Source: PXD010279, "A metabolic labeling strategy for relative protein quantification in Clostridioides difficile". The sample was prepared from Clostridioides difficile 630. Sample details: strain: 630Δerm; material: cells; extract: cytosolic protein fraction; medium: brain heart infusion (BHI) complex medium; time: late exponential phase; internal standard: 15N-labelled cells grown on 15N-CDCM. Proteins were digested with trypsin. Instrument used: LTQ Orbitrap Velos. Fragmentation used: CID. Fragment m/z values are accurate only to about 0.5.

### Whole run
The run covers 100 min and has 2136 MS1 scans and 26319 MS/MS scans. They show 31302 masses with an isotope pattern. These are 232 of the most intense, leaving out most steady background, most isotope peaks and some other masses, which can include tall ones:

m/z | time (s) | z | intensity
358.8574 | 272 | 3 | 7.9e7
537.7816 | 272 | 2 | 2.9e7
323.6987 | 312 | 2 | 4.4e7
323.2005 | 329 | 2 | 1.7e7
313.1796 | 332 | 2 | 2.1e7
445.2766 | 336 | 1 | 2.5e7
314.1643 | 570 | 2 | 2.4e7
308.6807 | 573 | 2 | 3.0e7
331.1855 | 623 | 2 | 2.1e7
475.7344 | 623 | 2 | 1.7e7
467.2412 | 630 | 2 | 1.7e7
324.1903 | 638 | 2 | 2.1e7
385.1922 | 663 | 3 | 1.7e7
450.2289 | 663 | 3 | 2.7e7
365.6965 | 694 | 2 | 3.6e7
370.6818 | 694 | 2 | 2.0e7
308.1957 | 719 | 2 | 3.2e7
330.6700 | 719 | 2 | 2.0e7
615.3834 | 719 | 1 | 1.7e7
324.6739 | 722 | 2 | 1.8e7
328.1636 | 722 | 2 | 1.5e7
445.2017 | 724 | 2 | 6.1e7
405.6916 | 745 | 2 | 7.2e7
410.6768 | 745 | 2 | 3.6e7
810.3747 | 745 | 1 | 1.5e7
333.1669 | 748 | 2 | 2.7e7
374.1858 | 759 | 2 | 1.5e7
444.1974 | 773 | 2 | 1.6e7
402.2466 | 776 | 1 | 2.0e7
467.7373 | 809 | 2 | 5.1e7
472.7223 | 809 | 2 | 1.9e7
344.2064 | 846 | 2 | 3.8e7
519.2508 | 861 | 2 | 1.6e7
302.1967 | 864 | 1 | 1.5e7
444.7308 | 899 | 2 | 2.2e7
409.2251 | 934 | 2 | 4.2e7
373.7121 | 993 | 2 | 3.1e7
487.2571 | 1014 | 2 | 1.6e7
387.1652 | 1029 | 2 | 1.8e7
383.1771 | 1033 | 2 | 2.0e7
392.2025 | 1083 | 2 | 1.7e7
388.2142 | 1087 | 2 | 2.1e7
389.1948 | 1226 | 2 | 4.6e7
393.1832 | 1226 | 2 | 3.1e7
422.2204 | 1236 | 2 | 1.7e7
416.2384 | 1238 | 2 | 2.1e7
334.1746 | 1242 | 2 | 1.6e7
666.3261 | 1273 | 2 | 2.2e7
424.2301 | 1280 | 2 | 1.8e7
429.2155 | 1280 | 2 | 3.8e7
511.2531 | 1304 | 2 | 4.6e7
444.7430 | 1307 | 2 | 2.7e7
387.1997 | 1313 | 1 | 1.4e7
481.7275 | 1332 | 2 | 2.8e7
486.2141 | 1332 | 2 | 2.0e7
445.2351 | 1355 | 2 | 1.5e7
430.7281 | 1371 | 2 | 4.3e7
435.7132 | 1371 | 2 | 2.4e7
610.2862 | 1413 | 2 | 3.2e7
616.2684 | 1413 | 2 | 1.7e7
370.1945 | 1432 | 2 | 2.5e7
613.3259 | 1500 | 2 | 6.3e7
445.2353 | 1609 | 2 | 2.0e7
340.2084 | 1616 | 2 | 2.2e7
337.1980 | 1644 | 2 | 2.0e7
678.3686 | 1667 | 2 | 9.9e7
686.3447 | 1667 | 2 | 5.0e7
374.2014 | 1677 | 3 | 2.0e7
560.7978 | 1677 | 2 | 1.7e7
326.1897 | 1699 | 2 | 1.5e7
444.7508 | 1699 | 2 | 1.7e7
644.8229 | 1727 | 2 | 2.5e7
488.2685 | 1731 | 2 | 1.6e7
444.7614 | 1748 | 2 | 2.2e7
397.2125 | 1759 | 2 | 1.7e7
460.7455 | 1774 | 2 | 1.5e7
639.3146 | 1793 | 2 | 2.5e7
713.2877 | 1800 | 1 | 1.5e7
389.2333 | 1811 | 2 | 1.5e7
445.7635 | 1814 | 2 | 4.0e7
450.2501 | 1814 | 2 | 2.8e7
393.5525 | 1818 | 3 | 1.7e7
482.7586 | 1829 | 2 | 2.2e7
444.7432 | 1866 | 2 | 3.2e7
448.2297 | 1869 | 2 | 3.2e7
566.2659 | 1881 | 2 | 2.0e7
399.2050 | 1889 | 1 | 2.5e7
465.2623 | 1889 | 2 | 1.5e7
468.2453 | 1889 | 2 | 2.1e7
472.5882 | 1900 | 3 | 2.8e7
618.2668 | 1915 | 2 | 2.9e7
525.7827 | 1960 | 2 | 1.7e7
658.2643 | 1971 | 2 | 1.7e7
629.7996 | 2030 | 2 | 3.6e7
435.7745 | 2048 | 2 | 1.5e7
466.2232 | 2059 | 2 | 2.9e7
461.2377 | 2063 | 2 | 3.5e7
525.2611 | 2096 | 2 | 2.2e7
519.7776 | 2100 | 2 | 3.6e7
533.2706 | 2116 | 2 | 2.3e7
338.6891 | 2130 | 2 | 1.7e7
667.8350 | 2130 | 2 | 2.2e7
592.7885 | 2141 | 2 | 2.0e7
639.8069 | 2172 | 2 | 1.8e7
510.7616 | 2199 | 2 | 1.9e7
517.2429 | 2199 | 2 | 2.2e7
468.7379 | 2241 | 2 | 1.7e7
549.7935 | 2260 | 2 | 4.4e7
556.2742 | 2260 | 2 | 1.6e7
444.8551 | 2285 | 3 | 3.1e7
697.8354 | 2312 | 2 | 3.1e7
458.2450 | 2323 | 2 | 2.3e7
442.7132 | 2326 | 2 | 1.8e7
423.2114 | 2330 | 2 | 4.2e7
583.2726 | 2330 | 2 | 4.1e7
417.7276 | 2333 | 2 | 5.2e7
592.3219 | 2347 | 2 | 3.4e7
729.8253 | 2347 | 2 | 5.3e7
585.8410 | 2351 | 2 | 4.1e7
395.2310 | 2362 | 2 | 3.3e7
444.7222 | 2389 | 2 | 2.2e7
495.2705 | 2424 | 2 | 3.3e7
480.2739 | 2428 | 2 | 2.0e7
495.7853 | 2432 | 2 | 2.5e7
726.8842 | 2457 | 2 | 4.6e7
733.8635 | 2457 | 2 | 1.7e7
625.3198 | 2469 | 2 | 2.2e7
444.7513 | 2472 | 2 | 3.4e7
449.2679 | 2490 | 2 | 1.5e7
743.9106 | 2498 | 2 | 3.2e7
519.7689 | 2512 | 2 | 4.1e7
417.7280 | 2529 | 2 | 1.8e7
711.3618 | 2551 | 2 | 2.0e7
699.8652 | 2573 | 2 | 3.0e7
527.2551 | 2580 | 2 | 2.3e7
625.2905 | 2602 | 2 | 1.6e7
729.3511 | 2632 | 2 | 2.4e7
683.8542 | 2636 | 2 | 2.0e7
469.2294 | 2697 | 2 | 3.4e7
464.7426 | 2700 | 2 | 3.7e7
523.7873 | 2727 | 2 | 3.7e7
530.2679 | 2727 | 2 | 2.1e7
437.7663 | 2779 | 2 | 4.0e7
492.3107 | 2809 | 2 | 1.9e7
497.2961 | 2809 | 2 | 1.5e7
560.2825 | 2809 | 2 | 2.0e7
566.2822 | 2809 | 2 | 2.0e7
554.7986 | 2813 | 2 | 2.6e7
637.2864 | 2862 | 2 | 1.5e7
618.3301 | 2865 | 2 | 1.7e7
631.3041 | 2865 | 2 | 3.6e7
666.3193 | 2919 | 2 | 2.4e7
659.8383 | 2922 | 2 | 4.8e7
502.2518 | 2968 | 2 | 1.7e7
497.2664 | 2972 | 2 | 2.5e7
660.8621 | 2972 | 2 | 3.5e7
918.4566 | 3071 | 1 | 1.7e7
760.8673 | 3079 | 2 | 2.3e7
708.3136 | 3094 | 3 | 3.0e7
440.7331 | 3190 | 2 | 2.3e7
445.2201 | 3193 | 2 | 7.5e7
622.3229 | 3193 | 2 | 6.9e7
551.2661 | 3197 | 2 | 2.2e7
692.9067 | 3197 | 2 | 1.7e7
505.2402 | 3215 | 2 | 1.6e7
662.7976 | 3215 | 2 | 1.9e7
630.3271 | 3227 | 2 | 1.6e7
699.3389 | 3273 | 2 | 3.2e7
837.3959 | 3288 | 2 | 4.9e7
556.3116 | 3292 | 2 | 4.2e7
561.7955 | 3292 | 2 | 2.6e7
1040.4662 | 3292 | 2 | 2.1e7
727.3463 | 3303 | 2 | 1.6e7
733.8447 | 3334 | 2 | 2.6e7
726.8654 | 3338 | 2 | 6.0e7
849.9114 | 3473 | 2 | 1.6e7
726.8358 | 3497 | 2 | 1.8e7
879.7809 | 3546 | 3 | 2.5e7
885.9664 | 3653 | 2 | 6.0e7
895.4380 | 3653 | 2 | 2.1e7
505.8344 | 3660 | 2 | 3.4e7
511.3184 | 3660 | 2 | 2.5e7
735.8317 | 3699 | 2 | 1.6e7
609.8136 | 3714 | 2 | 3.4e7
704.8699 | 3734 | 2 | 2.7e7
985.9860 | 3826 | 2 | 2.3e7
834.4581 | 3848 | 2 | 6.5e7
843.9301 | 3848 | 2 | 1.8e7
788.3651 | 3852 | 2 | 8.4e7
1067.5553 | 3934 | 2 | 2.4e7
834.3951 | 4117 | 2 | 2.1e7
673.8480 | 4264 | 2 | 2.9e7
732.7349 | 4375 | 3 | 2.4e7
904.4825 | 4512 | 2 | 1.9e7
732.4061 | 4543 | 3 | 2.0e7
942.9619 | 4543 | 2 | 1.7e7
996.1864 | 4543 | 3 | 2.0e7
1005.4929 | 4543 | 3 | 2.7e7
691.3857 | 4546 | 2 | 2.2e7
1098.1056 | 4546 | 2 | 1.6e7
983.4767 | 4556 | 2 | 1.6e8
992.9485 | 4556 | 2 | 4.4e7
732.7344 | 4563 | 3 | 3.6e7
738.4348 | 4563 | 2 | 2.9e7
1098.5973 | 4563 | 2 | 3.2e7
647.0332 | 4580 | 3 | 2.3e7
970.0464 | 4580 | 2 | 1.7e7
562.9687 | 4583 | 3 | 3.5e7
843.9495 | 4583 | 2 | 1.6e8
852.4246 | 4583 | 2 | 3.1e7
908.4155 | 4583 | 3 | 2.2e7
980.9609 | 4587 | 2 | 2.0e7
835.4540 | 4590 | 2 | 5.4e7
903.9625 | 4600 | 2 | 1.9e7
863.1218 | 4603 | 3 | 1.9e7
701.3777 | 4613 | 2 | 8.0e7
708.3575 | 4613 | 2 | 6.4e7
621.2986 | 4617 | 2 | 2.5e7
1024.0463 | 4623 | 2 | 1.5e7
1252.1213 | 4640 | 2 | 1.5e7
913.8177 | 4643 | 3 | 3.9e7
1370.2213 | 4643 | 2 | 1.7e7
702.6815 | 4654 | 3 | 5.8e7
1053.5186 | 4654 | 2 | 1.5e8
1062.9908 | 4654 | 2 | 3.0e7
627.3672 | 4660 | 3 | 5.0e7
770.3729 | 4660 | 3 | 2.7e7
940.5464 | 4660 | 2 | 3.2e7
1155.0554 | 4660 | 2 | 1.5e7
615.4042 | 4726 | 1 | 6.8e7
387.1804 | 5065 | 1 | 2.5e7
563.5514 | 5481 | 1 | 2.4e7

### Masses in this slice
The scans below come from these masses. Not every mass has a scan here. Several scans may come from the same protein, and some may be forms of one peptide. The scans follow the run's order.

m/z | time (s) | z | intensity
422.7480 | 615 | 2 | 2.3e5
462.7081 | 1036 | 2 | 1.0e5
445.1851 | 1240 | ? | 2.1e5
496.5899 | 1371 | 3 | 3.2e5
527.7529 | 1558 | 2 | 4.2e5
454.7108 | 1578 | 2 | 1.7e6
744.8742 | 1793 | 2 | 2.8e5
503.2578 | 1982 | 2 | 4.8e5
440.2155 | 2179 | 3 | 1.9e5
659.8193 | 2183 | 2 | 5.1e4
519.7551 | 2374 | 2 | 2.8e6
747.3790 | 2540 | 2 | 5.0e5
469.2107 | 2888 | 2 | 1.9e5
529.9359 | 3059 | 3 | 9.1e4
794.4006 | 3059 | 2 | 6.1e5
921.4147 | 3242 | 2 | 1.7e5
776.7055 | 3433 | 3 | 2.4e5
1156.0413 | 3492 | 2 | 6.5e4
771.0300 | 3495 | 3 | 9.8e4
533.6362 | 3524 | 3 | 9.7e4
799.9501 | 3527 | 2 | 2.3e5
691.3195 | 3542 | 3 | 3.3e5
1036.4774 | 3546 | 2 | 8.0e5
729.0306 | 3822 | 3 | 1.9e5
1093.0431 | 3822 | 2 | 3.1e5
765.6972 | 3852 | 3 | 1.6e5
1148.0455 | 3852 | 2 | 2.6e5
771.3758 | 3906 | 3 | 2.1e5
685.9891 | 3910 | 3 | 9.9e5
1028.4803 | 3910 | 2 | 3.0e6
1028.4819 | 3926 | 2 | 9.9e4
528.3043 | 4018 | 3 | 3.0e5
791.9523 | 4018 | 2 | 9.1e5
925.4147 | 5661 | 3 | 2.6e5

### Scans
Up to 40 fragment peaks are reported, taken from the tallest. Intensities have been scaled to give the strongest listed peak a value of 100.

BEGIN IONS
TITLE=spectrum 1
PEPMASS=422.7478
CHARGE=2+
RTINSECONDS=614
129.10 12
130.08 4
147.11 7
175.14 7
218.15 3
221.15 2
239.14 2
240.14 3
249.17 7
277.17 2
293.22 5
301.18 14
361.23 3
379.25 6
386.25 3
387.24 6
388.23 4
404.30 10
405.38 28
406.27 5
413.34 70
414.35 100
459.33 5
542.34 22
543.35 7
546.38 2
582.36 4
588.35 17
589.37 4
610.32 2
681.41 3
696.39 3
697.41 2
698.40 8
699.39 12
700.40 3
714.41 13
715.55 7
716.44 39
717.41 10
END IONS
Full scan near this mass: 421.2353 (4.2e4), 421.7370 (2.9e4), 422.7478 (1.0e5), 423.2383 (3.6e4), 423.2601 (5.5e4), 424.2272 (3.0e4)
Matches:
* KQELQAK [99%]
Protein: Tellurite associated resistance protein (CD630_16390, Q186J3)
Explained peaks:
parent-H2O^2+ 413.34
y(6) 716.44
y(5) 588.35
y(1)-H2O 129.10
y(6)-NH3 699.39
y(6) isotope 717.41
b(6) 698.40
y(1) 147.11
y(4) 459.33
y(5) isotope 589.37
y(6)-NH3 isotope 700.40
y(2) 218.15
b(3) 386.25
b(2)-NH3 240.14
b(6)-NH3 681.41
b(2)-H2O 239.14
b(5)-NH3 610.32

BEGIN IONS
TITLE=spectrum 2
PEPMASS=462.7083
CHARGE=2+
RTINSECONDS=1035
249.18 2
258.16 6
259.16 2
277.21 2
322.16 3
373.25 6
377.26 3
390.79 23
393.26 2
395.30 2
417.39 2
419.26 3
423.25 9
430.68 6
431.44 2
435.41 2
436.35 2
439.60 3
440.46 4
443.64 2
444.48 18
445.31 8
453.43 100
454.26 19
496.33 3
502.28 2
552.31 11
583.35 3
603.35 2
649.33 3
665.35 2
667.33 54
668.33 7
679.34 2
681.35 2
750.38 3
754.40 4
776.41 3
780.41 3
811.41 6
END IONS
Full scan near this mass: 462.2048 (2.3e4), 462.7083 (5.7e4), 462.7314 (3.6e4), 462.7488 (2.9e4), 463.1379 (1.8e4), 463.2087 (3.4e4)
Matches:
* SGIDETM[+15.9949]R [99%]
Protein: Tellurite associated resistance protein (CD630_16390, Q186J3)
Explained peaks:
parent-H2O^2+ 453.43
y(5) 667.33
y(6)^2+ 390.79
y(4) 552.31
y(3) 423.25
y(5) isotope 668.33
b(3) 258.16
b(4) 373.25
b(7) 750.38
y(6) 780.41
y(2) 322.16
y(7)^2+ 419.26
y(5)-H2O 649.33
b(5) 502.28
b(6) 603.35

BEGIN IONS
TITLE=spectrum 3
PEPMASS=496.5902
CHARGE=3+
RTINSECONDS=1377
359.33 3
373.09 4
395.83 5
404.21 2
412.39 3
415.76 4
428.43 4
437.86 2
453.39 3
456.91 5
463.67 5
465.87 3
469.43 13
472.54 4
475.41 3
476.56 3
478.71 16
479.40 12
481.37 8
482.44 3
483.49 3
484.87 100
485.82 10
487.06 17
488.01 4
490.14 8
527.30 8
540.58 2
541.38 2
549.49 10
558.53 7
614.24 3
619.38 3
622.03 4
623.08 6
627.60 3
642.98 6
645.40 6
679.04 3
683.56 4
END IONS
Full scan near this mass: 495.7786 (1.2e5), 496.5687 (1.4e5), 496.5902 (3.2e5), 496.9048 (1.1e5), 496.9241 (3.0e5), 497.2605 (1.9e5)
Matches:
* NAQNVSTQSAQIAR [99%]
Protein: Tellurite associated resistance protein (CD630_16390, Q186J3)
Explained peaks:
y(4)-H2O 469.43
b(5) 527.30
y(6) 645.40
b(6) 614.24
y(3) 359.33

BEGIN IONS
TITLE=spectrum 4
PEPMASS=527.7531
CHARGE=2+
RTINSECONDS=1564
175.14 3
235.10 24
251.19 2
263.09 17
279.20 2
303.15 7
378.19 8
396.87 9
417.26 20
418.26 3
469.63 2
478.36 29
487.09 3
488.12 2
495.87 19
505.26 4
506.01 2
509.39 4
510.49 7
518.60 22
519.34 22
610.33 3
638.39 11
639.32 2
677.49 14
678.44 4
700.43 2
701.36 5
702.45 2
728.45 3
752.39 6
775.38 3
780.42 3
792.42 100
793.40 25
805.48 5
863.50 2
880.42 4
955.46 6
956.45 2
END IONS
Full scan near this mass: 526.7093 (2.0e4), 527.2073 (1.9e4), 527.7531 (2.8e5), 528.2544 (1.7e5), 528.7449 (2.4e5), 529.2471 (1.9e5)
Matches:
* VYDM[+15.9949]LNQR [99%]
Protein: Tellurite associated resistance protein (CD630_16390, Q186J3)
Explained peaks:
y(6) 792.42
y(7)^2+ 478.36
y(6) isotope 793.40
a(2) 235.10
parent-H2O^2+ 518.60
y(3) 417.26
b(2) 263.09
y(5) 677.49
b(5) 638.39
y(6)^2+ 396.87
b(3) 378.19
y(2) 303.15
y(7) 955.46
b(6) 752.39
b(7) 880.42
y(5) isotope 678.44
y(3) isotope 418.26
y(6)-NH3 775.38
y(1) 175.14
a(5) 610.33
b(5) isotope 639.32
y(7) isotope 956.45
b(7)-NH3 863.50

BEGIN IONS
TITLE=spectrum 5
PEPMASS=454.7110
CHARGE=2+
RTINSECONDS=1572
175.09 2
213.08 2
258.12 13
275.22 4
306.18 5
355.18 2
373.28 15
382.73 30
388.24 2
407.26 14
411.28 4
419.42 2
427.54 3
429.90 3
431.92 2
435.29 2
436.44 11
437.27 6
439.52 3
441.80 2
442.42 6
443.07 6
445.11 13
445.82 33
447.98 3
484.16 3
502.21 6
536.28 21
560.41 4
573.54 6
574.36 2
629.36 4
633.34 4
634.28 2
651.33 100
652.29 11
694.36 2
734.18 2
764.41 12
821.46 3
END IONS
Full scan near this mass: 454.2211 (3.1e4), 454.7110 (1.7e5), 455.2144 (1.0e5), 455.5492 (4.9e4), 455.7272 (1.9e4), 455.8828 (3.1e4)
Compared with scan 2, the neutral mass is about 15.99 Da lighter. Recurring here: scan 2's b(3), b(4) and b(5). Moved by the same mass: that scan's y(2) to 306.18, y(3) to 407.26, y(4) to 536.28, y(5) to 651.33, y(6) to 764.41.
Matches:
* SGIDETMR [99%]
Protein: Tellurite associated resistance protein (CD630_16390, Q186J3)
Explained peaks:
y(5) 651.33
parent-H2O^2+ 445.82
y(6)^2+ 382.73
y(4) 536.28
b(4) 373.28
y(3) 407.26
b(3) 258.12
y(6) 764.41
y(5) isotope 652.29
b(5) 502.21
y(2) 306.18
y(5)-H2O 633.34
y(7)^2+ 411.28
b(5)-H2O 484.16
y(7) 821.46
y(1) 175.09
b(4)-H2O 355.18

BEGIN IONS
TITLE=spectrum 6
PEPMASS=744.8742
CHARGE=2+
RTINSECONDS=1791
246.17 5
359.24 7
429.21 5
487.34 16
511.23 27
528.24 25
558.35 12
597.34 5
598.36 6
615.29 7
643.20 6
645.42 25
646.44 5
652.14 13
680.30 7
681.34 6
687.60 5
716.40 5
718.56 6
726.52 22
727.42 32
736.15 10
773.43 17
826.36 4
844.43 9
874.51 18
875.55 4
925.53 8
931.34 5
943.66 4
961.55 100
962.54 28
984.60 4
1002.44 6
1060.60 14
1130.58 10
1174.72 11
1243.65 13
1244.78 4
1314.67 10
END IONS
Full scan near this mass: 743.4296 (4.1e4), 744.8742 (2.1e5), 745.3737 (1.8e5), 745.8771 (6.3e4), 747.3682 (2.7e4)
Matches:
* N[+0.9840]AQNVSTQSAQIAR [90%]
Protein: Tellurite associated resistance protein (CD630_16390, Q186J3)
Explained peaks:
y(9) 961.55
y(9) isotope 962.54
b(5)-NH3 511.23
b(5) 528.24
y(6) 645.42
y(8) 874.51
y(7) 773.43
y(4) 487.34
y(10) 1060.60
b(12) 1243.65
y(12)^2+ 652.14
y(5) 558.35
y(11) 1174.72
b(11) 1130.58
b(13) 1314.67
parent-H2O^2+ 736.15
b(8) 844.43
b(6) 615.29
y(3) 359.24
b(10) 1002.44
b(6)-NH3 598.36
b(7) 716.40
y(2) 246.17
y(6) isotope 646.44
y(13)^2+ 687.60
b(4) 429.21
b(6)-H2O 597.34
b(9) 931.34
b(12) isotope 1244.78
b(10)-H2O 984.60
y(9)-H2O 943.66
y(8) isotope 875.55
b(8)-H2O 826.36

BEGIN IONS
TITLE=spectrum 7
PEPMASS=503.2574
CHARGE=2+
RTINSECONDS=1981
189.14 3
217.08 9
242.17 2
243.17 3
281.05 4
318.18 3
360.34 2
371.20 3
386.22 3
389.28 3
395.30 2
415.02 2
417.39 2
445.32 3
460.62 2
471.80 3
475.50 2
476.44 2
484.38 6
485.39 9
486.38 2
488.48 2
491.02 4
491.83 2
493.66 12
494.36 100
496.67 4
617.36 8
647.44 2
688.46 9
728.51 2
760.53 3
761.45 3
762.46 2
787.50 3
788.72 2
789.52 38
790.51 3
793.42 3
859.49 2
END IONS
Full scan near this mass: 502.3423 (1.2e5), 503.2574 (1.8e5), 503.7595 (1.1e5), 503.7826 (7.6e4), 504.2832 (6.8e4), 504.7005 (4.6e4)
Matches:
* SETALDIEK [98%]
Protein: Probable tRNA sulfurtransferase (thiI, Q189U8)
Explained peaks:
parent-H2O^2+ 494.36
y(7) 789.52
b(2) 217.08
y(6) 688.46
y(5) or b(6) 617.36
b(5)-H2O 484.38
y(7) isotope 790.51
a(2) 189.14
b(3) 318.18
b(8) 859.49

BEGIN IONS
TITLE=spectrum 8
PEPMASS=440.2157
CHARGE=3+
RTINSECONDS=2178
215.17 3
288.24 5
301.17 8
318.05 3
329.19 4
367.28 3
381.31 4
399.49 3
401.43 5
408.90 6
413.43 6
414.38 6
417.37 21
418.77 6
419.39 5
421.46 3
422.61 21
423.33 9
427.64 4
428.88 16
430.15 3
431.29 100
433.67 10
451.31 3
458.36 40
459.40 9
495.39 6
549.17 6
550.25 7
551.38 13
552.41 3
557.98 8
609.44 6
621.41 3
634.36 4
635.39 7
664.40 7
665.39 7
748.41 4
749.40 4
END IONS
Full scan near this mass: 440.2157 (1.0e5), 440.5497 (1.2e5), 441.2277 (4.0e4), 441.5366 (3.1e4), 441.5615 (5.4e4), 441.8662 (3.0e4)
Matches:
* GM[+15.9949]QHNNYGLIR [98%]
Protein: Tellurite associated resistance protein (CD630_16390, Q186J3)
Explained peaks:
b(7)^2+ 431.29
y(4) 458.36
b(7)-H2O^2+ or b(7)-NH3^2+ 422.61
y(4) isotope 459.40
y(9)^2+ 557.98
y(2) 288.24
y(3) 401.43
y(5) 621.41

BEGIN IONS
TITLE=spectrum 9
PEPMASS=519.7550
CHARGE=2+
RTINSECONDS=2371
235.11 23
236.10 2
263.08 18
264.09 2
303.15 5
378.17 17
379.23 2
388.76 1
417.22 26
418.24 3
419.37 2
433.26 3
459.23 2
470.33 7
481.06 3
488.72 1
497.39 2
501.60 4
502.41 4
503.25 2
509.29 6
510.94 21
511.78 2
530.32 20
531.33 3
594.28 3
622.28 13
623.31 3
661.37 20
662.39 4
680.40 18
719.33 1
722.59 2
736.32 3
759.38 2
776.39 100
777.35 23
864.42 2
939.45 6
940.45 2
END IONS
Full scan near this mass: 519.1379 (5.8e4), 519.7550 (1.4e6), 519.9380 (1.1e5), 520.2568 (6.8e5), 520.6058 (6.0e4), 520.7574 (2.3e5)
Compared with scan 4, this peptide measures about 16.00 Da lighter. Recurring here: that scan's b(2), b(3), y(2) and y(3). Moved by the same mass: scan 4's b(5) to 622.28, b(6) to 736.32, b(7) to 864.42, y(5) to 661.37, y(6) to 776.39.
Matches:
* VYDMLNQR [99%]
Protein: Tellurite associated resistance protein (CD630_16390, Q186J3)
Explained peaks:
y(6) 776.39
y(3) 417.22
y(6) isotope 777.35
a(2) 235.11
parent-H2O^2+ 510.94
y(4) 530.32
y(5) 661.37
b(2) 263.08
b(3) 378.17
b(5) 622.28
y(7)^2+ 470.33
b(4) 509.29
y(7) 939.45
y(2) 303.15
y(5) isotope 662.39
b(6) 736.32
y(3) isotope 418.24
y(4) isotope 531.33
a(5) 594.28
b(5) isotope 623.31
y(6)-NH3 759.38
b(3) isotope 379.23
b(7) 864.42
y(7) isotope 940.45
b(6)-NH3 719.33

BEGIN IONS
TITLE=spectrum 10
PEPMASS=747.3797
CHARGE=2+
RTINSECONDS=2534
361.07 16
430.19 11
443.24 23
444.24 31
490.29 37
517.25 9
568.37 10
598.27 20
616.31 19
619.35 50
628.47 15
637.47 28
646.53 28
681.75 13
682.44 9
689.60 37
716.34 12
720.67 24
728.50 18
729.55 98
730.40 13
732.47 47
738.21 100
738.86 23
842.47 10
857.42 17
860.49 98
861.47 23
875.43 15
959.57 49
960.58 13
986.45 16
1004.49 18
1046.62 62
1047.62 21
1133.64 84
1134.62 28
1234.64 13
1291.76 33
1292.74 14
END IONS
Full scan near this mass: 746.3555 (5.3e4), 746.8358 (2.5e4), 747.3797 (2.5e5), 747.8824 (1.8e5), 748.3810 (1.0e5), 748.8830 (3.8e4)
Matches:
* MAGTSSVQIETLEK [99%]
Protein: Tellurite associated resistance protein (CD630_16390, Q186J3)
Explained peaks:
parent-H2O^2+ 738.21
y(7) 860.49
y(10) 1133.64
y(9) 1046.62
y(5) 619.35
y(8) 959.57
y(6) 732.47
y(4) 490.29
y(12) 1291.76
y(12)-H2O^2+ 637.47
y(12)^2+ 646.53
y(10) isotope 1134.62
y(7) isotope 861.47
y(9) isotope 1047.62
b(7)-H2O 616.31
b(10) 1004.49
b(9)-H2O 857.42
b(10)-H2O 986.45
b(4) 361.07
b(9) 875.43
y(12) isotope 1292.74
y(8) isotope 960.58
y(11) 1234.64
b(5)-H2O 430.19
y(7)-H2O 842.47
b(6)-H2O 517.25

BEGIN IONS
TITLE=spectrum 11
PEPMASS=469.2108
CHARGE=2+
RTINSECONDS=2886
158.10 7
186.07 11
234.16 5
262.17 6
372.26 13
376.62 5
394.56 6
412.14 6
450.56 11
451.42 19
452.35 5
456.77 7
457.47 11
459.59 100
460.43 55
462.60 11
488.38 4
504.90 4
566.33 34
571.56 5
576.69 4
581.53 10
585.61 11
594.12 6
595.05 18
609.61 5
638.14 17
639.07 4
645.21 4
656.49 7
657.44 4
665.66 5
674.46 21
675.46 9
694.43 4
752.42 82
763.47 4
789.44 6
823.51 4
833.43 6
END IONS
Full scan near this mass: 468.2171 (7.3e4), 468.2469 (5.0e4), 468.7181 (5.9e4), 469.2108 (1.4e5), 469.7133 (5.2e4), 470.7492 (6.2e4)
Matches:
* NAWDFER [99%]
Protein: M18 family aminopeptidase (CD630_10720, Q18AS5)
Explained peaks:
y(5) 752.42
y(4) 566.33
y(3) 451.42
b(3) 372.26
b(2) 186.07
y(3) isotope 452.35
b(6) 763.47
y(6) 823.51

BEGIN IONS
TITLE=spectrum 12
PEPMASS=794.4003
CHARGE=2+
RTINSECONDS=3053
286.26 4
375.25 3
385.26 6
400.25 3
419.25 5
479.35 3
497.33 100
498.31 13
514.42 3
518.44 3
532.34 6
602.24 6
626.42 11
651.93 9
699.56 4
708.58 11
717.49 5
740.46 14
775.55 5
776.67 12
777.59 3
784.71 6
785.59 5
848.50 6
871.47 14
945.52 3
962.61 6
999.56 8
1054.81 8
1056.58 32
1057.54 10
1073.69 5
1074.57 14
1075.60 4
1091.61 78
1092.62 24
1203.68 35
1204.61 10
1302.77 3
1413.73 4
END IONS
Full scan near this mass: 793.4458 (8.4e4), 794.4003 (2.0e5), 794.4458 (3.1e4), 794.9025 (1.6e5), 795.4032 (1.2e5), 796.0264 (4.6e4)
Matches:
* TALVFGQMNEPPGAR [99%]
Protein: ATP synthase subunit beta (atpD, Q180W5)
Explained peaks:
y(5) 497.33
b(10) 1091.61
y(11) 1203.68
y(10) 1056.58
b(10) isotope 1092.62
y(7) 740.46
b(10)-NH3 1074.57
y(8) 871.47
y(5) isotope 498.31
y(6) 626.42
y(13)^2+ 708.58
y(11) isotope 1204.61
y(10) isotope 1057.54
y(12)^2+ 651.93
y(9) 999.56
b(9) 962.61
b(5) 532.34
b(4) 385.26
b(8) 848.50
b(10)-H2O 1073.69
b(7) 717.49
b(10)-NH3 isotope 1075.60
b(14) 1413.73
b(9)-NH3 945.52
b(5)-H2O 514.42
y(12) 1302.77
y(5)-H2O 479.35
y(4) 400.25

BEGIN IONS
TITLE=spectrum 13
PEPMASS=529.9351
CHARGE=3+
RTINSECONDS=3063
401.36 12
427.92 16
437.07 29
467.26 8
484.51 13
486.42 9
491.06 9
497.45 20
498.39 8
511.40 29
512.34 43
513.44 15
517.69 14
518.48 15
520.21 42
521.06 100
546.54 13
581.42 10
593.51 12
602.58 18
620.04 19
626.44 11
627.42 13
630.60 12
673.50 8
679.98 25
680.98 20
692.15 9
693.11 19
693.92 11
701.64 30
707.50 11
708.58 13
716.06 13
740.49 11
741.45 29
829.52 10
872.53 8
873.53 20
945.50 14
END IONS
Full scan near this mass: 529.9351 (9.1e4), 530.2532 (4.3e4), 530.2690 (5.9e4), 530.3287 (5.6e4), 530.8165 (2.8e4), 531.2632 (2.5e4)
The same neutral mass as scan 12, at another charge and at about the same time. Shared peaks include that scan's y(5), y(6), y(7) and y(13)^2+.
Matches:
* TALVFGQMNEPPGAR [90%]
Protein: ATP synthase subunit beta (atpD, Q180W5)
Explained peaks:
y(5) 497.45
y(11)^2+ 602.58
b(10)^2+ 546.54
y(13)^2+ 708.58
b(14)^2+ 707.50
y(7) 740.49
y(6) 626.44
y(5) isotope 498.39

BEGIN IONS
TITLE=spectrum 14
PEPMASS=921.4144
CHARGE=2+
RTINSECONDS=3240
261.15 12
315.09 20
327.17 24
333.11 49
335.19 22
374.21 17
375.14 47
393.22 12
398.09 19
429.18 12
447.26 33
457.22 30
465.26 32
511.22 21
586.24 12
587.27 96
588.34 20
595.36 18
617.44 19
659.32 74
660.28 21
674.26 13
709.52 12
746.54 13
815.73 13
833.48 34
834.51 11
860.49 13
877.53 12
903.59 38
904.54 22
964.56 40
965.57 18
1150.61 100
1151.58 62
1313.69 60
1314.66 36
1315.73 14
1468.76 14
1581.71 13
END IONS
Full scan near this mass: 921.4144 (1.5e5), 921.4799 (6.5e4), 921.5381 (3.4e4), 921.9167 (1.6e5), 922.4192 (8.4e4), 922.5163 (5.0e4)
Matches:
* EGNDLYGEMSESGVINK [99%]
Protein: ATP synthase subunit beta (atpD, Q180W5)
Explained peaks:
y(11) 1150.61
y(11) isotope 1151.58
y(12) 1313.69
y(9) 964.56
y(12) isotope 1314.66
y(8) 833.48
b(5)-H2O 511.22
y(6) 617.44
b(4)-H2O 398.09
y(9) isotope 965.57
y(3) 374.21
b(14) 1468.76
b(6)-H2O 674.26
b(8)-H2O 860.49
b(15) 1581.71
y(7) 746.54
y(2) 261.15
y(8) isotope 834.51

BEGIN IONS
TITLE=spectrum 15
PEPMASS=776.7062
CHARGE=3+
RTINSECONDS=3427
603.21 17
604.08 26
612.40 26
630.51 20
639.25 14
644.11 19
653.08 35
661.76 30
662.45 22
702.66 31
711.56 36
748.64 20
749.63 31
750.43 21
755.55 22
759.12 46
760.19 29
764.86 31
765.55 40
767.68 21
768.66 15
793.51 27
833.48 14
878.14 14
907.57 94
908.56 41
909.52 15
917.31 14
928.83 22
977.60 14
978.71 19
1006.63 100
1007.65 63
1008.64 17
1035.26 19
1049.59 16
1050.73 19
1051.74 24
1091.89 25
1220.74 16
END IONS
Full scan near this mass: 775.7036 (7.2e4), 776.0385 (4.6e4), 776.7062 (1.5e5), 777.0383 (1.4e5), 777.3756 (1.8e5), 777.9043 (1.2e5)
Matches:
* QKSETSGDQM[+15.9949]DVVNYQELLK [99%]
Protein: Tellurite associated resistance protein (CD630_16390, Q186J3)
Explained peaks:
y(8) 1006.63
y(7) 907.57
y(8) isotope 1007.65
y(7) isotope 908.56
b(13)^2+ 711.56
b(12)^2+ 661.76
y(6) 793.51
b(11)^2+ or y(5)-H2O 612.40
b(19)^2+ or y(19)-H2O^2+ 1091.89
y(16)^2+ 928.83
y(12)^2+ 748.64
y(5) 630.51
b(17)^2+ 978.71
b(18)^2+ 1035.26
y(10) 1220.74
y(15)^2+ 878.14
b(8) 833.48

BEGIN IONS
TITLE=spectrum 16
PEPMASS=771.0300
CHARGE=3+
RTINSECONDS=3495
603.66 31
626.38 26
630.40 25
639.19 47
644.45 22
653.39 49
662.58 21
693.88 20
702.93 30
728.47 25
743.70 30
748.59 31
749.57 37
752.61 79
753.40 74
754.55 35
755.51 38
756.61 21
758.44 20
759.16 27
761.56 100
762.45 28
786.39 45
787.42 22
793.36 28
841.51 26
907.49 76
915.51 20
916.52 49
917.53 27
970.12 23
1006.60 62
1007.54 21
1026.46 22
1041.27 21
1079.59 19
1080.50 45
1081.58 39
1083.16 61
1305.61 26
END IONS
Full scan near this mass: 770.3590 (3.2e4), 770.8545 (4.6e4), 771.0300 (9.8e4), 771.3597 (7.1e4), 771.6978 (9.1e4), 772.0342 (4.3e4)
Against scan 15, the neutral mass is about 17.03 Da lighter. Shared peaks include scan 15's y(5), y(6), y(7), y(8) and y(12)^2+. Shifted by that mass, divided by the ion's charge: that scan's b(12)^2+ to 653.39, b(13)^2+ to 702.93, b(17)^2+ to 970.12, b(18)^2+ to 1026.46.
Matches:
* [-17.0265]-QKSETSGDQM[+15.9949]DVVNYQELLK [99%]
Protein: Tellurite associated resistance protein (CD630_16390, Q186J3)
Explained peaks:
y(7) 907.49
y(8) 1006.60
b(19)^2+ 1083.16
b(12)^2+ 653.39
b(11)^2+ 603.66
y(12)^2+ 748.59
b(13)^2+ 702.93
y(6) 793.36
b(6)-H2O 626.38
b(15)^2+ 841.51
b(12) 1305.61
y(5) 630.40
b(17)^2+ 970.12
b(18)^2+ 1026.46
b(6) or b(12)-H2O^2+ 644.45
y(8) isotope 1007.54
b(13)-H2O^2+ 693.88

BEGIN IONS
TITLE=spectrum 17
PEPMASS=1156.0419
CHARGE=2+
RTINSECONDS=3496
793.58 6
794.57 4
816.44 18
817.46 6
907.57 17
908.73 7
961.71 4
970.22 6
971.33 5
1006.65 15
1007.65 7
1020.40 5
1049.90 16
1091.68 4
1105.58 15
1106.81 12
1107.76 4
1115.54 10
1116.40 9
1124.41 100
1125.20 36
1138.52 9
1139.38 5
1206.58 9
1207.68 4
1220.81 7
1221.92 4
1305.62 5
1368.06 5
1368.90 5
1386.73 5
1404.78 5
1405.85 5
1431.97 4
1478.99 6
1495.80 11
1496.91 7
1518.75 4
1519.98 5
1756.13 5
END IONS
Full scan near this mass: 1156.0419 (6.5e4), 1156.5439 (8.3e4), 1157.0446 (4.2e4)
Same neutral mass as scan 16, at another charge and at about the same time. Shared peaks include that scan's b(12), y(6), y(7) and y(8).
Matches:
* [-17.0265]-QKSETSGDQM[+15.9949]DVVNYQELLK [90%]
Protein: Tellurite associated resistance protein (CD630_16390, Q186J3)
Explained peaks:
b(8) 816.44
y(7) 907.57
y(9) 1105.58
y(8) 1006.65
y(12) 1495.80
b(11) 1206.58
y(10) 1220.81
y(8) isotope 1007.65
y(7) isotope 908.73
y(12) isotope 1496.91
y(6) 793.58
b(8) isotope 817.46
b(12) 1305.62
b(13)-H2O 1386.73
b(13) isotope 1405.85
b(13) 1404.78
b(14) 1518.75
y(6) isotope 794.57
b(11) isotope 1207.68
y(10) isotope 1221.92

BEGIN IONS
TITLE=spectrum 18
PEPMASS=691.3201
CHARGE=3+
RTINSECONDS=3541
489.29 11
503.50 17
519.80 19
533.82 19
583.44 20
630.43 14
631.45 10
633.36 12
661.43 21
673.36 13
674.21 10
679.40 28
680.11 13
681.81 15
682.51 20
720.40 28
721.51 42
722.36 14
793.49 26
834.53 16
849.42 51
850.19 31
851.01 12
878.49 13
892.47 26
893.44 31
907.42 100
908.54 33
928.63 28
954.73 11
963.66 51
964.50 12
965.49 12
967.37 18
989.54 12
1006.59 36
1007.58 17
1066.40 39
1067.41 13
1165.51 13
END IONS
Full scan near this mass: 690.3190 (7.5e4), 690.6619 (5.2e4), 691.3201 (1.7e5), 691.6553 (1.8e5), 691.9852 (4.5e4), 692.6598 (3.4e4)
Compared with scan 15, the neutral mass is about 256.16 Da lighter. Shared peaks include scan 15's y(5), y(6), y(7), y(8) and y(16)^2+. Moved by the same mass, divided by the ion's charge: scan 15's b(12)^2+ to 533.82 (b(10)^2+ here), b(13)^2+ to 583.44 (b(11)^2+ here).
Matches:
* SETSGDQM[+15.9949]DVVNYQELLK [90%]
Protein: Tellurite associated resistance protein (CD630_16390, Q186J3)
Explained peaks:
y(7) 907.42
b(17)^2+ 963.66
b(10) 1066.40
y(8) 1006.59
y(7) isotope 908.54
y(16)^2+ 928.63
y(6) 793.49
b(11)^2+ 583.44
b(10)^2+ 533.82
b(9) 967.37
y(8) isotope 1007.58
y(14)^2+ 834.53
y(5) 630.43
b(10) isotope 1067.41
b(11) 1165.51
y(8)-NH3 989.54

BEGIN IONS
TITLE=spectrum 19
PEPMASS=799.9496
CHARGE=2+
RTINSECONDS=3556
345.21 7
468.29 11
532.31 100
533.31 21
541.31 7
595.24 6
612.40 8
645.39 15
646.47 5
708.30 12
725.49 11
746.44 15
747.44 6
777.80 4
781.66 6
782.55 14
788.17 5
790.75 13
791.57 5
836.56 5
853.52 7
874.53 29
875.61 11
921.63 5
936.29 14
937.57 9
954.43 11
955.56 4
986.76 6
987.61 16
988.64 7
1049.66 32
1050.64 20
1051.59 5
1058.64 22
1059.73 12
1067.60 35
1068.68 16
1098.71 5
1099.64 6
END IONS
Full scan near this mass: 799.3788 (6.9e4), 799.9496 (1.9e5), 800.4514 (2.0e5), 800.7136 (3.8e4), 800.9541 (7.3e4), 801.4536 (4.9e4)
Matches:
* IAENIAIQTIPM[+15.9949]LR [99%]
Protein: Tellurite associated resistance protein (CD630_16390, Q186J3)
Explained peaks:
y(4) 532.31
b(10) 1067.60
b(10)-H2O 1049.66
y(7) 874.53
y(9) 1058.64
y(4) isotope 533.31
b(10) isotope 1068.68
y(8) 987.61
y(6) 746.44
y(5) 645.39
y(9) isotope 1059.73
b(7) 725.49
b(9) 954.43
y(7) isotope 875.61
b(9)-NH3 937.57
b(6) 612.40
b(8) 853.52
b(5) 541.31
y(8) isotope 988.64
b(6)-NH3 595.24
y(6) isotope 747.44
y(5) isotope 646.47
b(8)-NH3 836.56
b(9) isotope 955.56

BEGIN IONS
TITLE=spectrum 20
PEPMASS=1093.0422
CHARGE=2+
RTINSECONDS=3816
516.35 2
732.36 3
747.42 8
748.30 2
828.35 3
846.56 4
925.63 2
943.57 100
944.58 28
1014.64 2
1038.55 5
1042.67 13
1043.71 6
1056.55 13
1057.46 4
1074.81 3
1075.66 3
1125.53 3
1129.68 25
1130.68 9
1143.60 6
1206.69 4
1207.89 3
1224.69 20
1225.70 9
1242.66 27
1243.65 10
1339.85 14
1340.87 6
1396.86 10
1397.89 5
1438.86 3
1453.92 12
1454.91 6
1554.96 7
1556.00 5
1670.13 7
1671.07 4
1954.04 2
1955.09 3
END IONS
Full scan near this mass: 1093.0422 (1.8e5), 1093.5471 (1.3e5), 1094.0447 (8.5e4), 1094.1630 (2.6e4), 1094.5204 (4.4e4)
Matches:
* GMEVVDTGGPISVPVGDETLGR [99%]
Protein: ATP synthase subunit beta (atpD, Q180W5)
Explained peaks:
y(9) or b(10) 943.57
b(13) or y(12) 1242.66
y(11) 1129.68
b(13)-H2O 1224.69
y(13) 1339.85
y(10) 1042.67
b(11) 1056.55
y(15) 1453.92
y(14) 1396.86
b(13)-H2O isotope 1225.70
y(11) isotope 1130.68
y(7) 747.42
y(17) 1670.13
y(16) 1554.96
y(13) isotope 1340.87
b(12) 1143.60
y(10) isotope 1043.71
y(15) isotope 1454.91
b(11)-H2O 1038.55
y(16) isotope 1556.00
y(14) isotope 1397.89
b(11) isotope 1057.46
y(17) isotope 1671.07
b(15) 1438.86
b(9)-H2O 828.35
b(7) 732.36
b(12)-H2O 1125.53
b(20) isotope 1955.09
b(20) 1954.04
y(7) isotope 748.30
b(5) 516.35

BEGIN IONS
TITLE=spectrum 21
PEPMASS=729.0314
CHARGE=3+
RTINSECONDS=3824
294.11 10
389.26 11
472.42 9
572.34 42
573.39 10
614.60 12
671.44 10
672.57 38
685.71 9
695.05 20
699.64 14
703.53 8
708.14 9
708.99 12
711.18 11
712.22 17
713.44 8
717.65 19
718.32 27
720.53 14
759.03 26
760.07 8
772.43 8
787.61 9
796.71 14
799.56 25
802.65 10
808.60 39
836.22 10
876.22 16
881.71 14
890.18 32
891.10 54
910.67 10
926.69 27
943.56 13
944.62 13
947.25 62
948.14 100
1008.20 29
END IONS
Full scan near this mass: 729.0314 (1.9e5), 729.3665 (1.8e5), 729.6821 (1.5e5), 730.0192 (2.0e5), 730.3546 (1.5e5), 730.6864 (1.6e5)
Matches:
* GMEVVDTGGPISVPVGDETLGR [60%]
Protein: ATP synthase subunit beta (atpD, Q180W5), if the peptide is right
Explained peaks:
b(12)^2+ 572.34
y(9) or b(10) 943.56
y(9)^2+ or b(10)^2+ 472.42

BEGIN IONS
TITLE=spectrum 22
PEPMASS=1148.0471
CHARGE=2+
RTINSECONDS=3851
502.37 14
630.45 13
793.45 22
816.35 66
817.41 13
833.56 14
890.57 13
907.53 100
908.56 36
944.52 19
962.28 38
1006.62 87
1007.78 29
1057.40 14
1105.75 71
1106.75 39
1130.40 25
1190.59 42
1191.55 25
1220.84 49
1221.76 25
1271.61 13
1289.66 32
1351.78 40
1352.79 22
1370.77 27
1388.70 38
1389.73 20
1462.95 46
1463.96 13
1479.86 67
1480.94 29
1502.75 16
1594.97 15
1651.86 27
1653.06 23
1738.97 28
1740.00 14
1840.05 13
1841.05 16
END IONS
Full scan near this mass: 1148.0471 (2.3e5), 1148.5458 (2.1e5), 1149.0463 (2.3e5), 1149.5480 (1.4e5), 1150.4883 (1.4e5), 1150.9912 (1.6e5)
Relative to scan 16, the neutral mass is about 15.99 Da lighter. The peaks in common include that scan's y(5), y(6), y(7) and y(8). Moved by the same mass, divided by the ion's charge: scan 16's b(12) to 1289.66, b(15)^2+ to 833.56, b(17)^2+ to 962.28.
Matches:
* [-17.0265]-QKSETSGDQMDVVNYQELLK [99%]
Protein: Tellurite associated resistance protein (CD630_16390, Q186J3)
Explained peaks:
y(7) 907.53
y(8) 1006.62
y(9) 1105.75
y(12) 1479.86
b(8) 816.35
y(10) 1220.84
b(11) 1190.59
y(11) 1351.78
y(9) isotope 1106.75
b(17)^2+ 962.28
b(13) 1388.70
y(7) isotope 908.56
b(12) 1289.66
y(12) isotope 1480.94
y(8) isotope 1007.78
y(15) 1738.97
b(13)-H2O 1370.77
y(14) 1651.86
b(11) isotope 1191.55
y(10) isotope 1221.76
y(14) isotope 1653.06
y(6) 793.45
y(11) isotope 1352.79
b(13) isotope 1389.73
b(9) 944.52
b(14) 1502.75
y(16) isotope 1841.05
y(13) 1594.97
b(15)^2+ 833.56
y(4) 502.37
y(15) isotope 1740.00
y(5) 630.45
b(8) isotope 817.41
y(7)-NH3 890.57
y(16) 1840.05
b(12)-H2O 1271.61

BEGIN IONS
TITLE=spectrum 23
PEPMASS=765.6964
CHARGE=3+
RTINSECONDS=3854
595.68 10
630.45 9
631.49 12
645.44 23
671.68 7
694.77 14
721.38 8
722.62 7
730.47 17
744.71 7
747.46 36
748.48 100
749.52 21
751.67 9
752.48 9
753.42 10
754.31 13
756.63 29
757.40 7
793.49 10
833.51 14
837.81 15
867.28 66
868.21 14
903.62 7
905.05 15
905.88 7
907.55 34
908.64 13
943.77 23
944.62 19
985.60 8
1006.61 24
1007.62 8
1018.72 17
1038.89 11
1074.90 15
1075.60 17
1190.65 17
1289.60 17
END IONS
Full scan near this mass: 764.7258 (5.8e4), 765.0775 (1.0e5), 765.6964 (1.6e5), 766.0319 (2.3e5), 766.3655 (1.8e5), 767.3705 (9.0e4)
The same neutral mass as scan 22, in a different charge state and at about the same time. Recurring here: that scan's b(11), b(12), b(15)^2+, y(5), y(6), y(7) and y(8).
Matches:
* [-17.0265]-QKSETSGDQMDVVNYQELLK [90%]
Protein: Tellurite associated resistance protein (CD630_16390, Q186J3)
Explained peaks:
y(7) 907.55
y(8) 1006.61
b(12)^2+ 645.44
b(18)^2+ 1018.72
b(11) 1190.65
b(10) 1075.60
b(12) 1289.60
b(15)^2+ 833.51
b(13)^2+ 694.77
y(7) isotope 908.64
y(6) 793.49
y(5) 630.45
y(8) isotope 1007.62

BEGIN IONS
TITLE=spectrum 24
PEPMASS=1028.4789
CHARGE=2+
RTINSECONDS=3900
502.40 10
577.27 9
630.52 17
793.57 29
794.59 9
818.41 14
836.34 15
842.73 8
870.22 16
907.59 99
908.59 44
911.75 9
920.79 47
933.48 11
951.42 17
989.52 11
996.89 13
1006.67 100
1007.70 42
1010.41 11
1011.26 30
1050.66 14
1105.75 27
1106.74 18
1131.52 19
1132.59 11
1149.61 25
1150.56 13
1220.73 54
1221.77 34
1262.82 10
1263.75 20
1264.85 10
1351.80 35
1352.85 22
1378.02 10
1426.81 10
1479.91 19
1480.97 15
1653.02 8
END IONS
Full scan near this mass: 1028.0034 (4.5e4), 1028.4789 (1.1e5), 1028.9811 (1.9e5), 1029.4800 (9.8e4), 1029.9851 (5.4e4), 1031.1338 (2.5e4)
Against scan 18, this peptide measures about 16.00 Da lighter. The peaks in common include scan 18's y(5), y(6), y(7) and y(8). Shifted by that mass, divided by the ion's charge: scan 18's b(9) to 951.42, b(10) to 1050.66, b(11) to 1149.61, y(16)^2+ to 920.79.
Matches:
* SETSGDQMDVVNYQELLK [99%]
Protein: Tellurite associated resistance protein (CD630_16390, Q186J3)
Explained peaks:
y(8) 1006.67
y(7) 907.59
y(10) 1220.73
y(16)^2+ 920.79
y(7) isotope 908.59
y(8) isotope 1007.70
y(11) 1351.80
y(10) isotope 1221.77
y(6) 793.57
y(9) 1105.75
b(11) 1149.61
y(11) isotope 1352.85
b(12) 1263.75
b(11)-H2O 1131.52
y(12) 1479.91
y(9) isotope 1106.74
y(5) 630.52
b(9) 951.42
y(15)^2+ 870.22
b(8) 836.34
y(12) isotope 1480.97
b(8)-H2O 818.41
b(10) 1050.66
b(11) isotope 1150.56
b(9)-H2O 933.48
y(4) 502.40
b(13) 1426.81
b(12) isotope 1264.85
y(16)-H2O^2+ 911.75
y(6) isotope 794.59
b(6) 577.27
b(15)^2+ 842.73

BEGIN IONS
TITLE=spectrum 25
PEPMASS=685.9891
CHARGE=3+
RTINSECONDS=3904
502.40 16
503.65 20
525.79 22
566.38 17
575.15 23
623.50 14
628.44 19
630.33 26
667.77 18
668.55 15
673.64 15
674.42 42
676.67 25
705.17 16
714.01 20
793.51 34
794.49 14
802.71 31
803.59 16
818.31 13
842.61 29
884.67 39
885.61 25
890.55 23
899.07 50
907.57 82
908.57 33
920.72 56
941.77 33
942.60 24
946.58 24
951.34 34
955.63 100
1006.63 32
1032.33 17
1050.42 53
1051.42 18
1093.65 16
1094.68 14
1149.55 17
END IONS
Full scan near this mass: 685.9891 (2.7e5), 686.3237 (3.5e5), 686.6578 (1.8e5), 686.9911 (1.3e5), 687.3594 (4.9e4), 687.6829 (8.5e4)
Same neutral mass as scan 24, in a different charge state and at about the same time. The peaks in common include that scan's b(11), b(15)^2+, y(4), y(5), y(6), y(7), y(8) and y(16)^2+.
Matches:
* SETSGDQMDVVNYQELLK [90%]
Protein: Tellurite associated resistance protein (CD630_16390, Q186J3)
Explained peaks:
b(17)^2+ 955.63
y(7) 907.57
y(16)^2+ 920.72
b(10) 1050.42
b(16)^2+ 899.07
b(9) 951.34
y(6) 793.51
y(7) isotope 908.57
y(8) 1006.63
b(15)^2+ 842.61
y(5) 630.33
y(11)^2+ 676.67
b(17)-H2O^2+ 946.58
b(11)^2+ 575.15
b(10)^2+ 525.79
b(13)^2+ 714.01
b(10) isotope 1051.42
b(11)-H2O^2+ 566.38
b(11) 1149.55
y(4) 502.40
y(6) isotope 794.49
b(12)-H2O^2+ 623.50
b(8)-H2O 818.31

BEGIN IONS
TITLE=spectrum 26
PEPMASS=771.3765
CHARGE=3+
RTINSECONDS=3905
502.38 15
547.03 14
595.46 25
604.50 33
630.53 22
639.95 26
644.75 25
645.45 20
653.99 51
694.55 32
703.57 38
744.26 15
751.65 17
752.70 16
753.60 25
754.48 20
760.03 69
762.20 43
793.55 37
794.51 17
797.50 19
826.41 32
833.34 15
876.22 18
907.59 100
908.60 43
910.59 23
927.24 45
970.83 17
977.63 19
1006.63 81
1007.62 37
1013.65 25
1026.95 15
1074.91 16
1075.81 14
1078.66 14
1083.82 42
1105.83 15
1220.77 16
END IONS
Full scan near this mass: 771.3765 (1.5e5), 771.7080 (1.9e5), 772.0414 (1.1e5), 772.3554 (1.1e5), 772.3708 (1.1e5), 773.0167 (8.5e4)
Compared with scan 15, the neutral mass is about 15.99 Da lighter. The peaks in common include that scan's y(5), y(6), y(7), y(8) and y(10). Shifted by that mass, divided by the ion's charge: scan 15's b(12)^2+ to 653.99, b(13)^2+ to 703.57, b(17)^2+ to 970.83, b(18)^2+ to 1026.95.
Matches:
* QKSETSGDQMDVVNYQELLK [99%]
Protein: Tellurite associated resistance protein (CD630_16390, Q186J3)
Explained peaks:
y(7) 907.59
y(8) 1006.63
b(12)^2+ 653.99
y(7) isotope 908.60
b(19)^2+ 1083.82
b(13)^2+ 703.57
y(6) 793.55
y(8) isotope 1007.62
b(11)^2+ 604.50
b(13)-H2O^2+ 694.55
y(14)^2+ 826.41
b(11)-H2O^2+ 595.46
y(5) 630.53
b(17)^2+ 970.83
b(14)-H2O^2+ 751.65
y(6) isotope 794.51
y(10) 1220.77
y(9) 1105.83
y(4) 502.38
b(18)^2+ 1026.95
b(10)^2+ 547.03

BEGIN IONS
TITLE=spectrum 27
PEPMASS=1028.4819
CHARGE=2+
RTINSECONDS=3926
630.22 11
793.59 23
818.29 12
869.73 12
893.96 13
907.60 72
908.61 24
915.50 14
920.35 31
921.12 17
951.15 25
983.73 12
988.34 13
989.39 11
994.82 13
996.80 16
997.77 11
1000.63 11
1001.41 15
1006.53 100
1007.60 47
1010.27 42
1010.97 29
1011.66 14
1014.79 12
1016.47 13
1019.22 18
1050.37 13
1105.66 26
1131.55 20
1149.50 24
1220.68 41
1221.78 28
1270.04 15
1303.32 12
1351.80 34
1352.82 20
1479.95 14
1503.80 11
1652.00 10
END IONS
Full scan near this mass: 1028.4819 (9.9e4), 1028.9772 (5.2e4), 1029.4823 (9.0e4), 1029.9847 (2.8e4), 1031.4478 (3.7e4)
Same neutral mass as scan 25, at another charge and at about the same time. Recurring here: scan 25's b(9), b(10), b(11), y(5), y(6), y(7), y(8) and y(16)^2+.
Matches:
* SETSGDQMDVVNYQELLK [99%]
Protein: Tellurite associated resistance protein (CD630_16390, Q186J3)
Explained peaks:
y(8) 1006.53
y(7) 907.60
y(8) isotope 1007.60
y(10) 1220.68
y(11) 1351.80
y(16)^2+ 920.35
y(10) isotope 1221.78
y(9) 1105.66
b(9) 951.15
b(11) 1149.50
y(7) isotope 908.61
y(6) 793.59
y(11) isotope 1352.82
b(11)-H2O 1131.55
y(12) 1479.95
b(10) 1050.37
b(8)-H2O 818.29
y(5) 630.22
y(14) 1652.00

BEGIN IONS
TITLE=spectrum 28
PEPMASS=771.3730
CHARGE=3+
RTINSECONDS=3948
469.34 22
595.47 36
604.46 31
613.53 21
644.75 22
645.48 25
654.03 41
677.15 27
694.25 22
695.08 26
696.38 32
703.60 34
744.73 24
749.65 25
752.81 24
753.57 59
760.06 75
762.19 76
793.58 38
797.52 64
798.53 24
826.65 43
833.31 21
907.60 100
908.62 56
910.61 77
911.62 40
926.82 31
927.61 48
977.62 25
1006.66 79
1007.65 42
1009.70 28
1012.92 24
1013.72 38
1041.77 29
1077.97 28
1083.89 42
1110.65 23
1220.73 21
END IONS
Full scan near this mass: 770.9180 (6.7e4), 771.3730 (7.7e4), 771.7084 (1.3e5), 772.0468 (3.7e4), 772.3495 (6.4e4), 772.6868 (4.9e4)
The same precursor as scan 26. Recurring here: scan 26's b(12)^2+, b(13)^2+, b(19)^2+, y(6), y(7), y(8), y(10) and y(14)^2+.
Matches:
* QKSETSGDQMDVVNYQELLK [90%]
Protein: Tellurite associated resistance protein (CD630_16390, Q186J3)
Explained peaks:
y(7) 907.60
y(8) 1006.66
y(7) isotope 908.62
y(14)^2+ 826.65
y(8) isotope 1007.65
b(19)^2+ 1083.89
b(12)^2+ 654.03
y(6) 793.58
b(13)^2+ 703.60
b(11)^2+ 604.46
y(5)-NH3 613.53
y(10) 1220.73

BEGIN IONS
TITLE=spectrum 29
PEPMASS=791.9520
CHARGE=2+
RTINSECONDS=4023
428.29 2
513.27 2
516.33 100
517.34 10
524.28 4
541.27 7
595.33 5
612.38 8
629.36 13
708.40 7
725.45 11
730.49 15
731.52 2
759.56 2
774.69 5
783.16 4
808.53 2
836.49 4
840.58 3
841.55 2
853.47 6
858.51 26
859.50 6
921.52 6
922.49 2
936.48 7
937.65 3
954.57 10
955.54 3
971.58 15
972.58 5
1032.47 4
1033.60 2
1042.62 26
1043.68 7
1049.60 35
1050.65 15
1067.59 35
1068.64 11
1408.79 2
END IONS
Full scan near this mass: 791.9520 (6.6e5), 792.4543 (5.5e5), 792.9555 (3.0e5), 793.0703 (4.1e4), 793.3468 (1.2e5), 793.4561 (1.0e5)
Against scan 19, the neutral mass is about 16.00 Da lighter. The peaks in common include scan 19's b(5), b(7), b(8), b(9) and b(10). Moved by the same mass: scan 19's y(4) to 516.33, y(5) to 629.36, y(6) to 730.49, y(7) to 858.51, y(8) to 971.58.
Matches:
* IAENIAIQTIPMLR [99%]
Protein: Tellurite associated resistance protein (CD630_16390, Q186J3)
Explained peaks:
y(4) 516.33
b(10)-H2O 1049.60
b(10) 1067.59
y(7) 858.51
y(9) 1042.62
y(6) 730.49
b(10)-H2O isotope 1050.65
y(8) 971.58
y(5) 629.36
b(7) 725.45
b(10) isotope 1068.64
y(4) isotope 517.34
b(9) 954.57
y(9) isotope 1043.68
b(9)-H2O 936.48
b(5) 541.27
b(7)-NH3 708.40
y(7) isotope 859.50
b(8) 853.47
b(6)-NH3 595.33
y(8) isotope 972.58
parent-H2O^2+ 783.16
b(5)-NH3 524.28
b(8)-NH3 836.49
y(7)-H2O 840.58
b(9) isotope 955.54
b(4) 428.29
b(13) 1408.79
y(6) isotope 731.52

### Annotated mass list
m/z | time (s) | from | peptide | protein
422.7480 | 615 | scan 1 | KQELQAK | Tellurite associated resistance protein (Q186J3)
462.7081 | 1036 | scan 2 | SGIDETM[+15.9949]R | Tellurite associated resistance protein (Q186J3)
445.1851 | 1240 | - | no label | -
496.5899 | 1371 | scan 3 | NAQNVSTQSAQIAR | Tellurite associated resistance protein (Q186J3)
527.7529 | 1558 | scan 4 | VYDM[+15.9949]LNQR | Tellurite associated resistance protein (Q186J3)
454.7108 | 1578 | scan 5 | SGIDETMR | Tellurite associated resistance protein (Q186J3)
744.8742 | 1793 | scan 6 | N[+0.9840]AQNVSTQSAQIAR | Tellurite associated resistance protein (Q186J3)
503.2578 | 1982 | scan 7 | SETALDIEK | thiI
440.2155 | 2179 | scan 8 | GM[+15.9949]QHNNYGLIR | Tellurite associated resistance protein (Q186J3)
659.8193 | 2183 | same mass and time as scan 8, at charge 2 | GM[+15.9949]QHNNYGLIR | Tellurite associated resistance protein (Q186J3)
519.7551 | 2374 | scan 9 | VYDMLNQR | Tellurite associated resistance protein (Q186J3)
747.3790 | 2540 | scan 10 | MAGTSSVQIETLEK | Tellurite associated resistance protein (Q186J3)
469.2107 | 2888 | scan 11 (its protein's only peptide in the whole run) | NAWDFER | M18 family aminopeptidase (Q18AS5) (rests on one peptide)
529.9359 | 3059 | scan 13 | TALVFGQMNEPPGAR | atpD
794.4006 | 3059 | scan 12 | TALVFGQMNEPPGAR | atpD
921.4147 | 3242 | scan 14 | EGNDLYGEMSESGVINK | atpD
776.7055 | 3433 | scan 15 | QKSETSGDQM[+15.9949]DVVNYQELLK | Tellurite associated resistance protein (Q186J3)
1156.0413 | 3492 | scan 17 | [-17.0265]-QKSETSGDQM[+15.9949]DVVNYQELLK | Tellurite associated resistance protein (Q186J3)
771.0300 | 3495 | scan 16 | [-17.0265]-QKSETSGDQM[+15.9949]DVVNYQELLK | Tellurite associated resistance protein (Q186J3)
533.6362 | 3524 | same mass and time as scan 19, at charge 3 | IAENIAIQTIPM[+15.9949]LR | Tellurite associated resistance protein (Q186J3)
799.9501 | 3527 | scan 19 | IAENIAIQTIPM[+15.9949]LR | Tellurite associated resistance protein (Q186J3)
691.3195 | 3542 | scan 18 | SETSGDQM[+15.9949]DVVNYQELLK | Tellurite associated resistance protein (Q186J3)
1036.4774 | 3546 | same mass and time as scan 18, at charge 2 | SETSGDQM[+15.9949]DVVNYQELLK | Tellurite associated resistance protein (Q186J3)
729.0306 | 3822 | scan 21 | GMEVVDTGGPISVPVGDETLGR (uncertain) | atpD, if the peptide is right
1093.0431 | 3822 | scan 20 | GMEVVDTGGPISVPVGDETLGR | atpD
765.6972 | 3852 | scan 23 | [-17.0265]-QKSETSGDQMDVVNYQELLK | Tellurite associated resistance protein (Q186J3)
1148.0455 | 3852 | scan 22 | [-17.0265]-QKSETSGDQMDVVNYQELLK | Tellurite associated resistance protein (Q186J3)
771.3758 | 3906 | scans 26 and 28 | QKSETSGDQMDVVNYQELLK | Tellurite associated resistance protein (Q186J3)
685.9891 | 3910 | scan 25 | SETSGDQMDVVNYQELLK | Tellurite associated resistance protein (Q186J3)
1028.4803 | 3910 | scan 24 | SETSGDQMDVVNYQELLK | Tellurite associated resistance protein (Q186J3)
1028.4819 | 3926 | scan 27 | SETSGDQMDVVNYQELLK | Tellurite associated resistance protein (Q186J3)
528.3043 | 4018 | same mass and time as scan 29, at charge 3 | IAENIAIQTIPMLR | Tellurite associated resistance protein (Q186J3)
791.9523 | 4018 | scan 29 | IAENIAIQTIPMLR | Tellurite associated resistance protein (Q186J3)
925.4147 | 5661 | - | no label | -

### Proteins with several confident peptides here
- Scans 1, 2, 3, 4, 5, 6, 8, 9, 10, 15, 16, 17, 18, 19, 22, 23, 24, 25, 26, 27, 28 and 29: 9 peptides of Tellurite associated resistance protein (CD630_16390, Q186J3). These scans cover residues 206-233, 239-263, 288-294, 310-337 and 344-351 of its 378 residues.
- Scans 12, 13, 14 and 20: 3 peptides of ATP synthase subunit beta (atpD, Q180W5). These scans cover residues 68-89 and 188-219 of its 464 residues. Scan 21 may belong here too.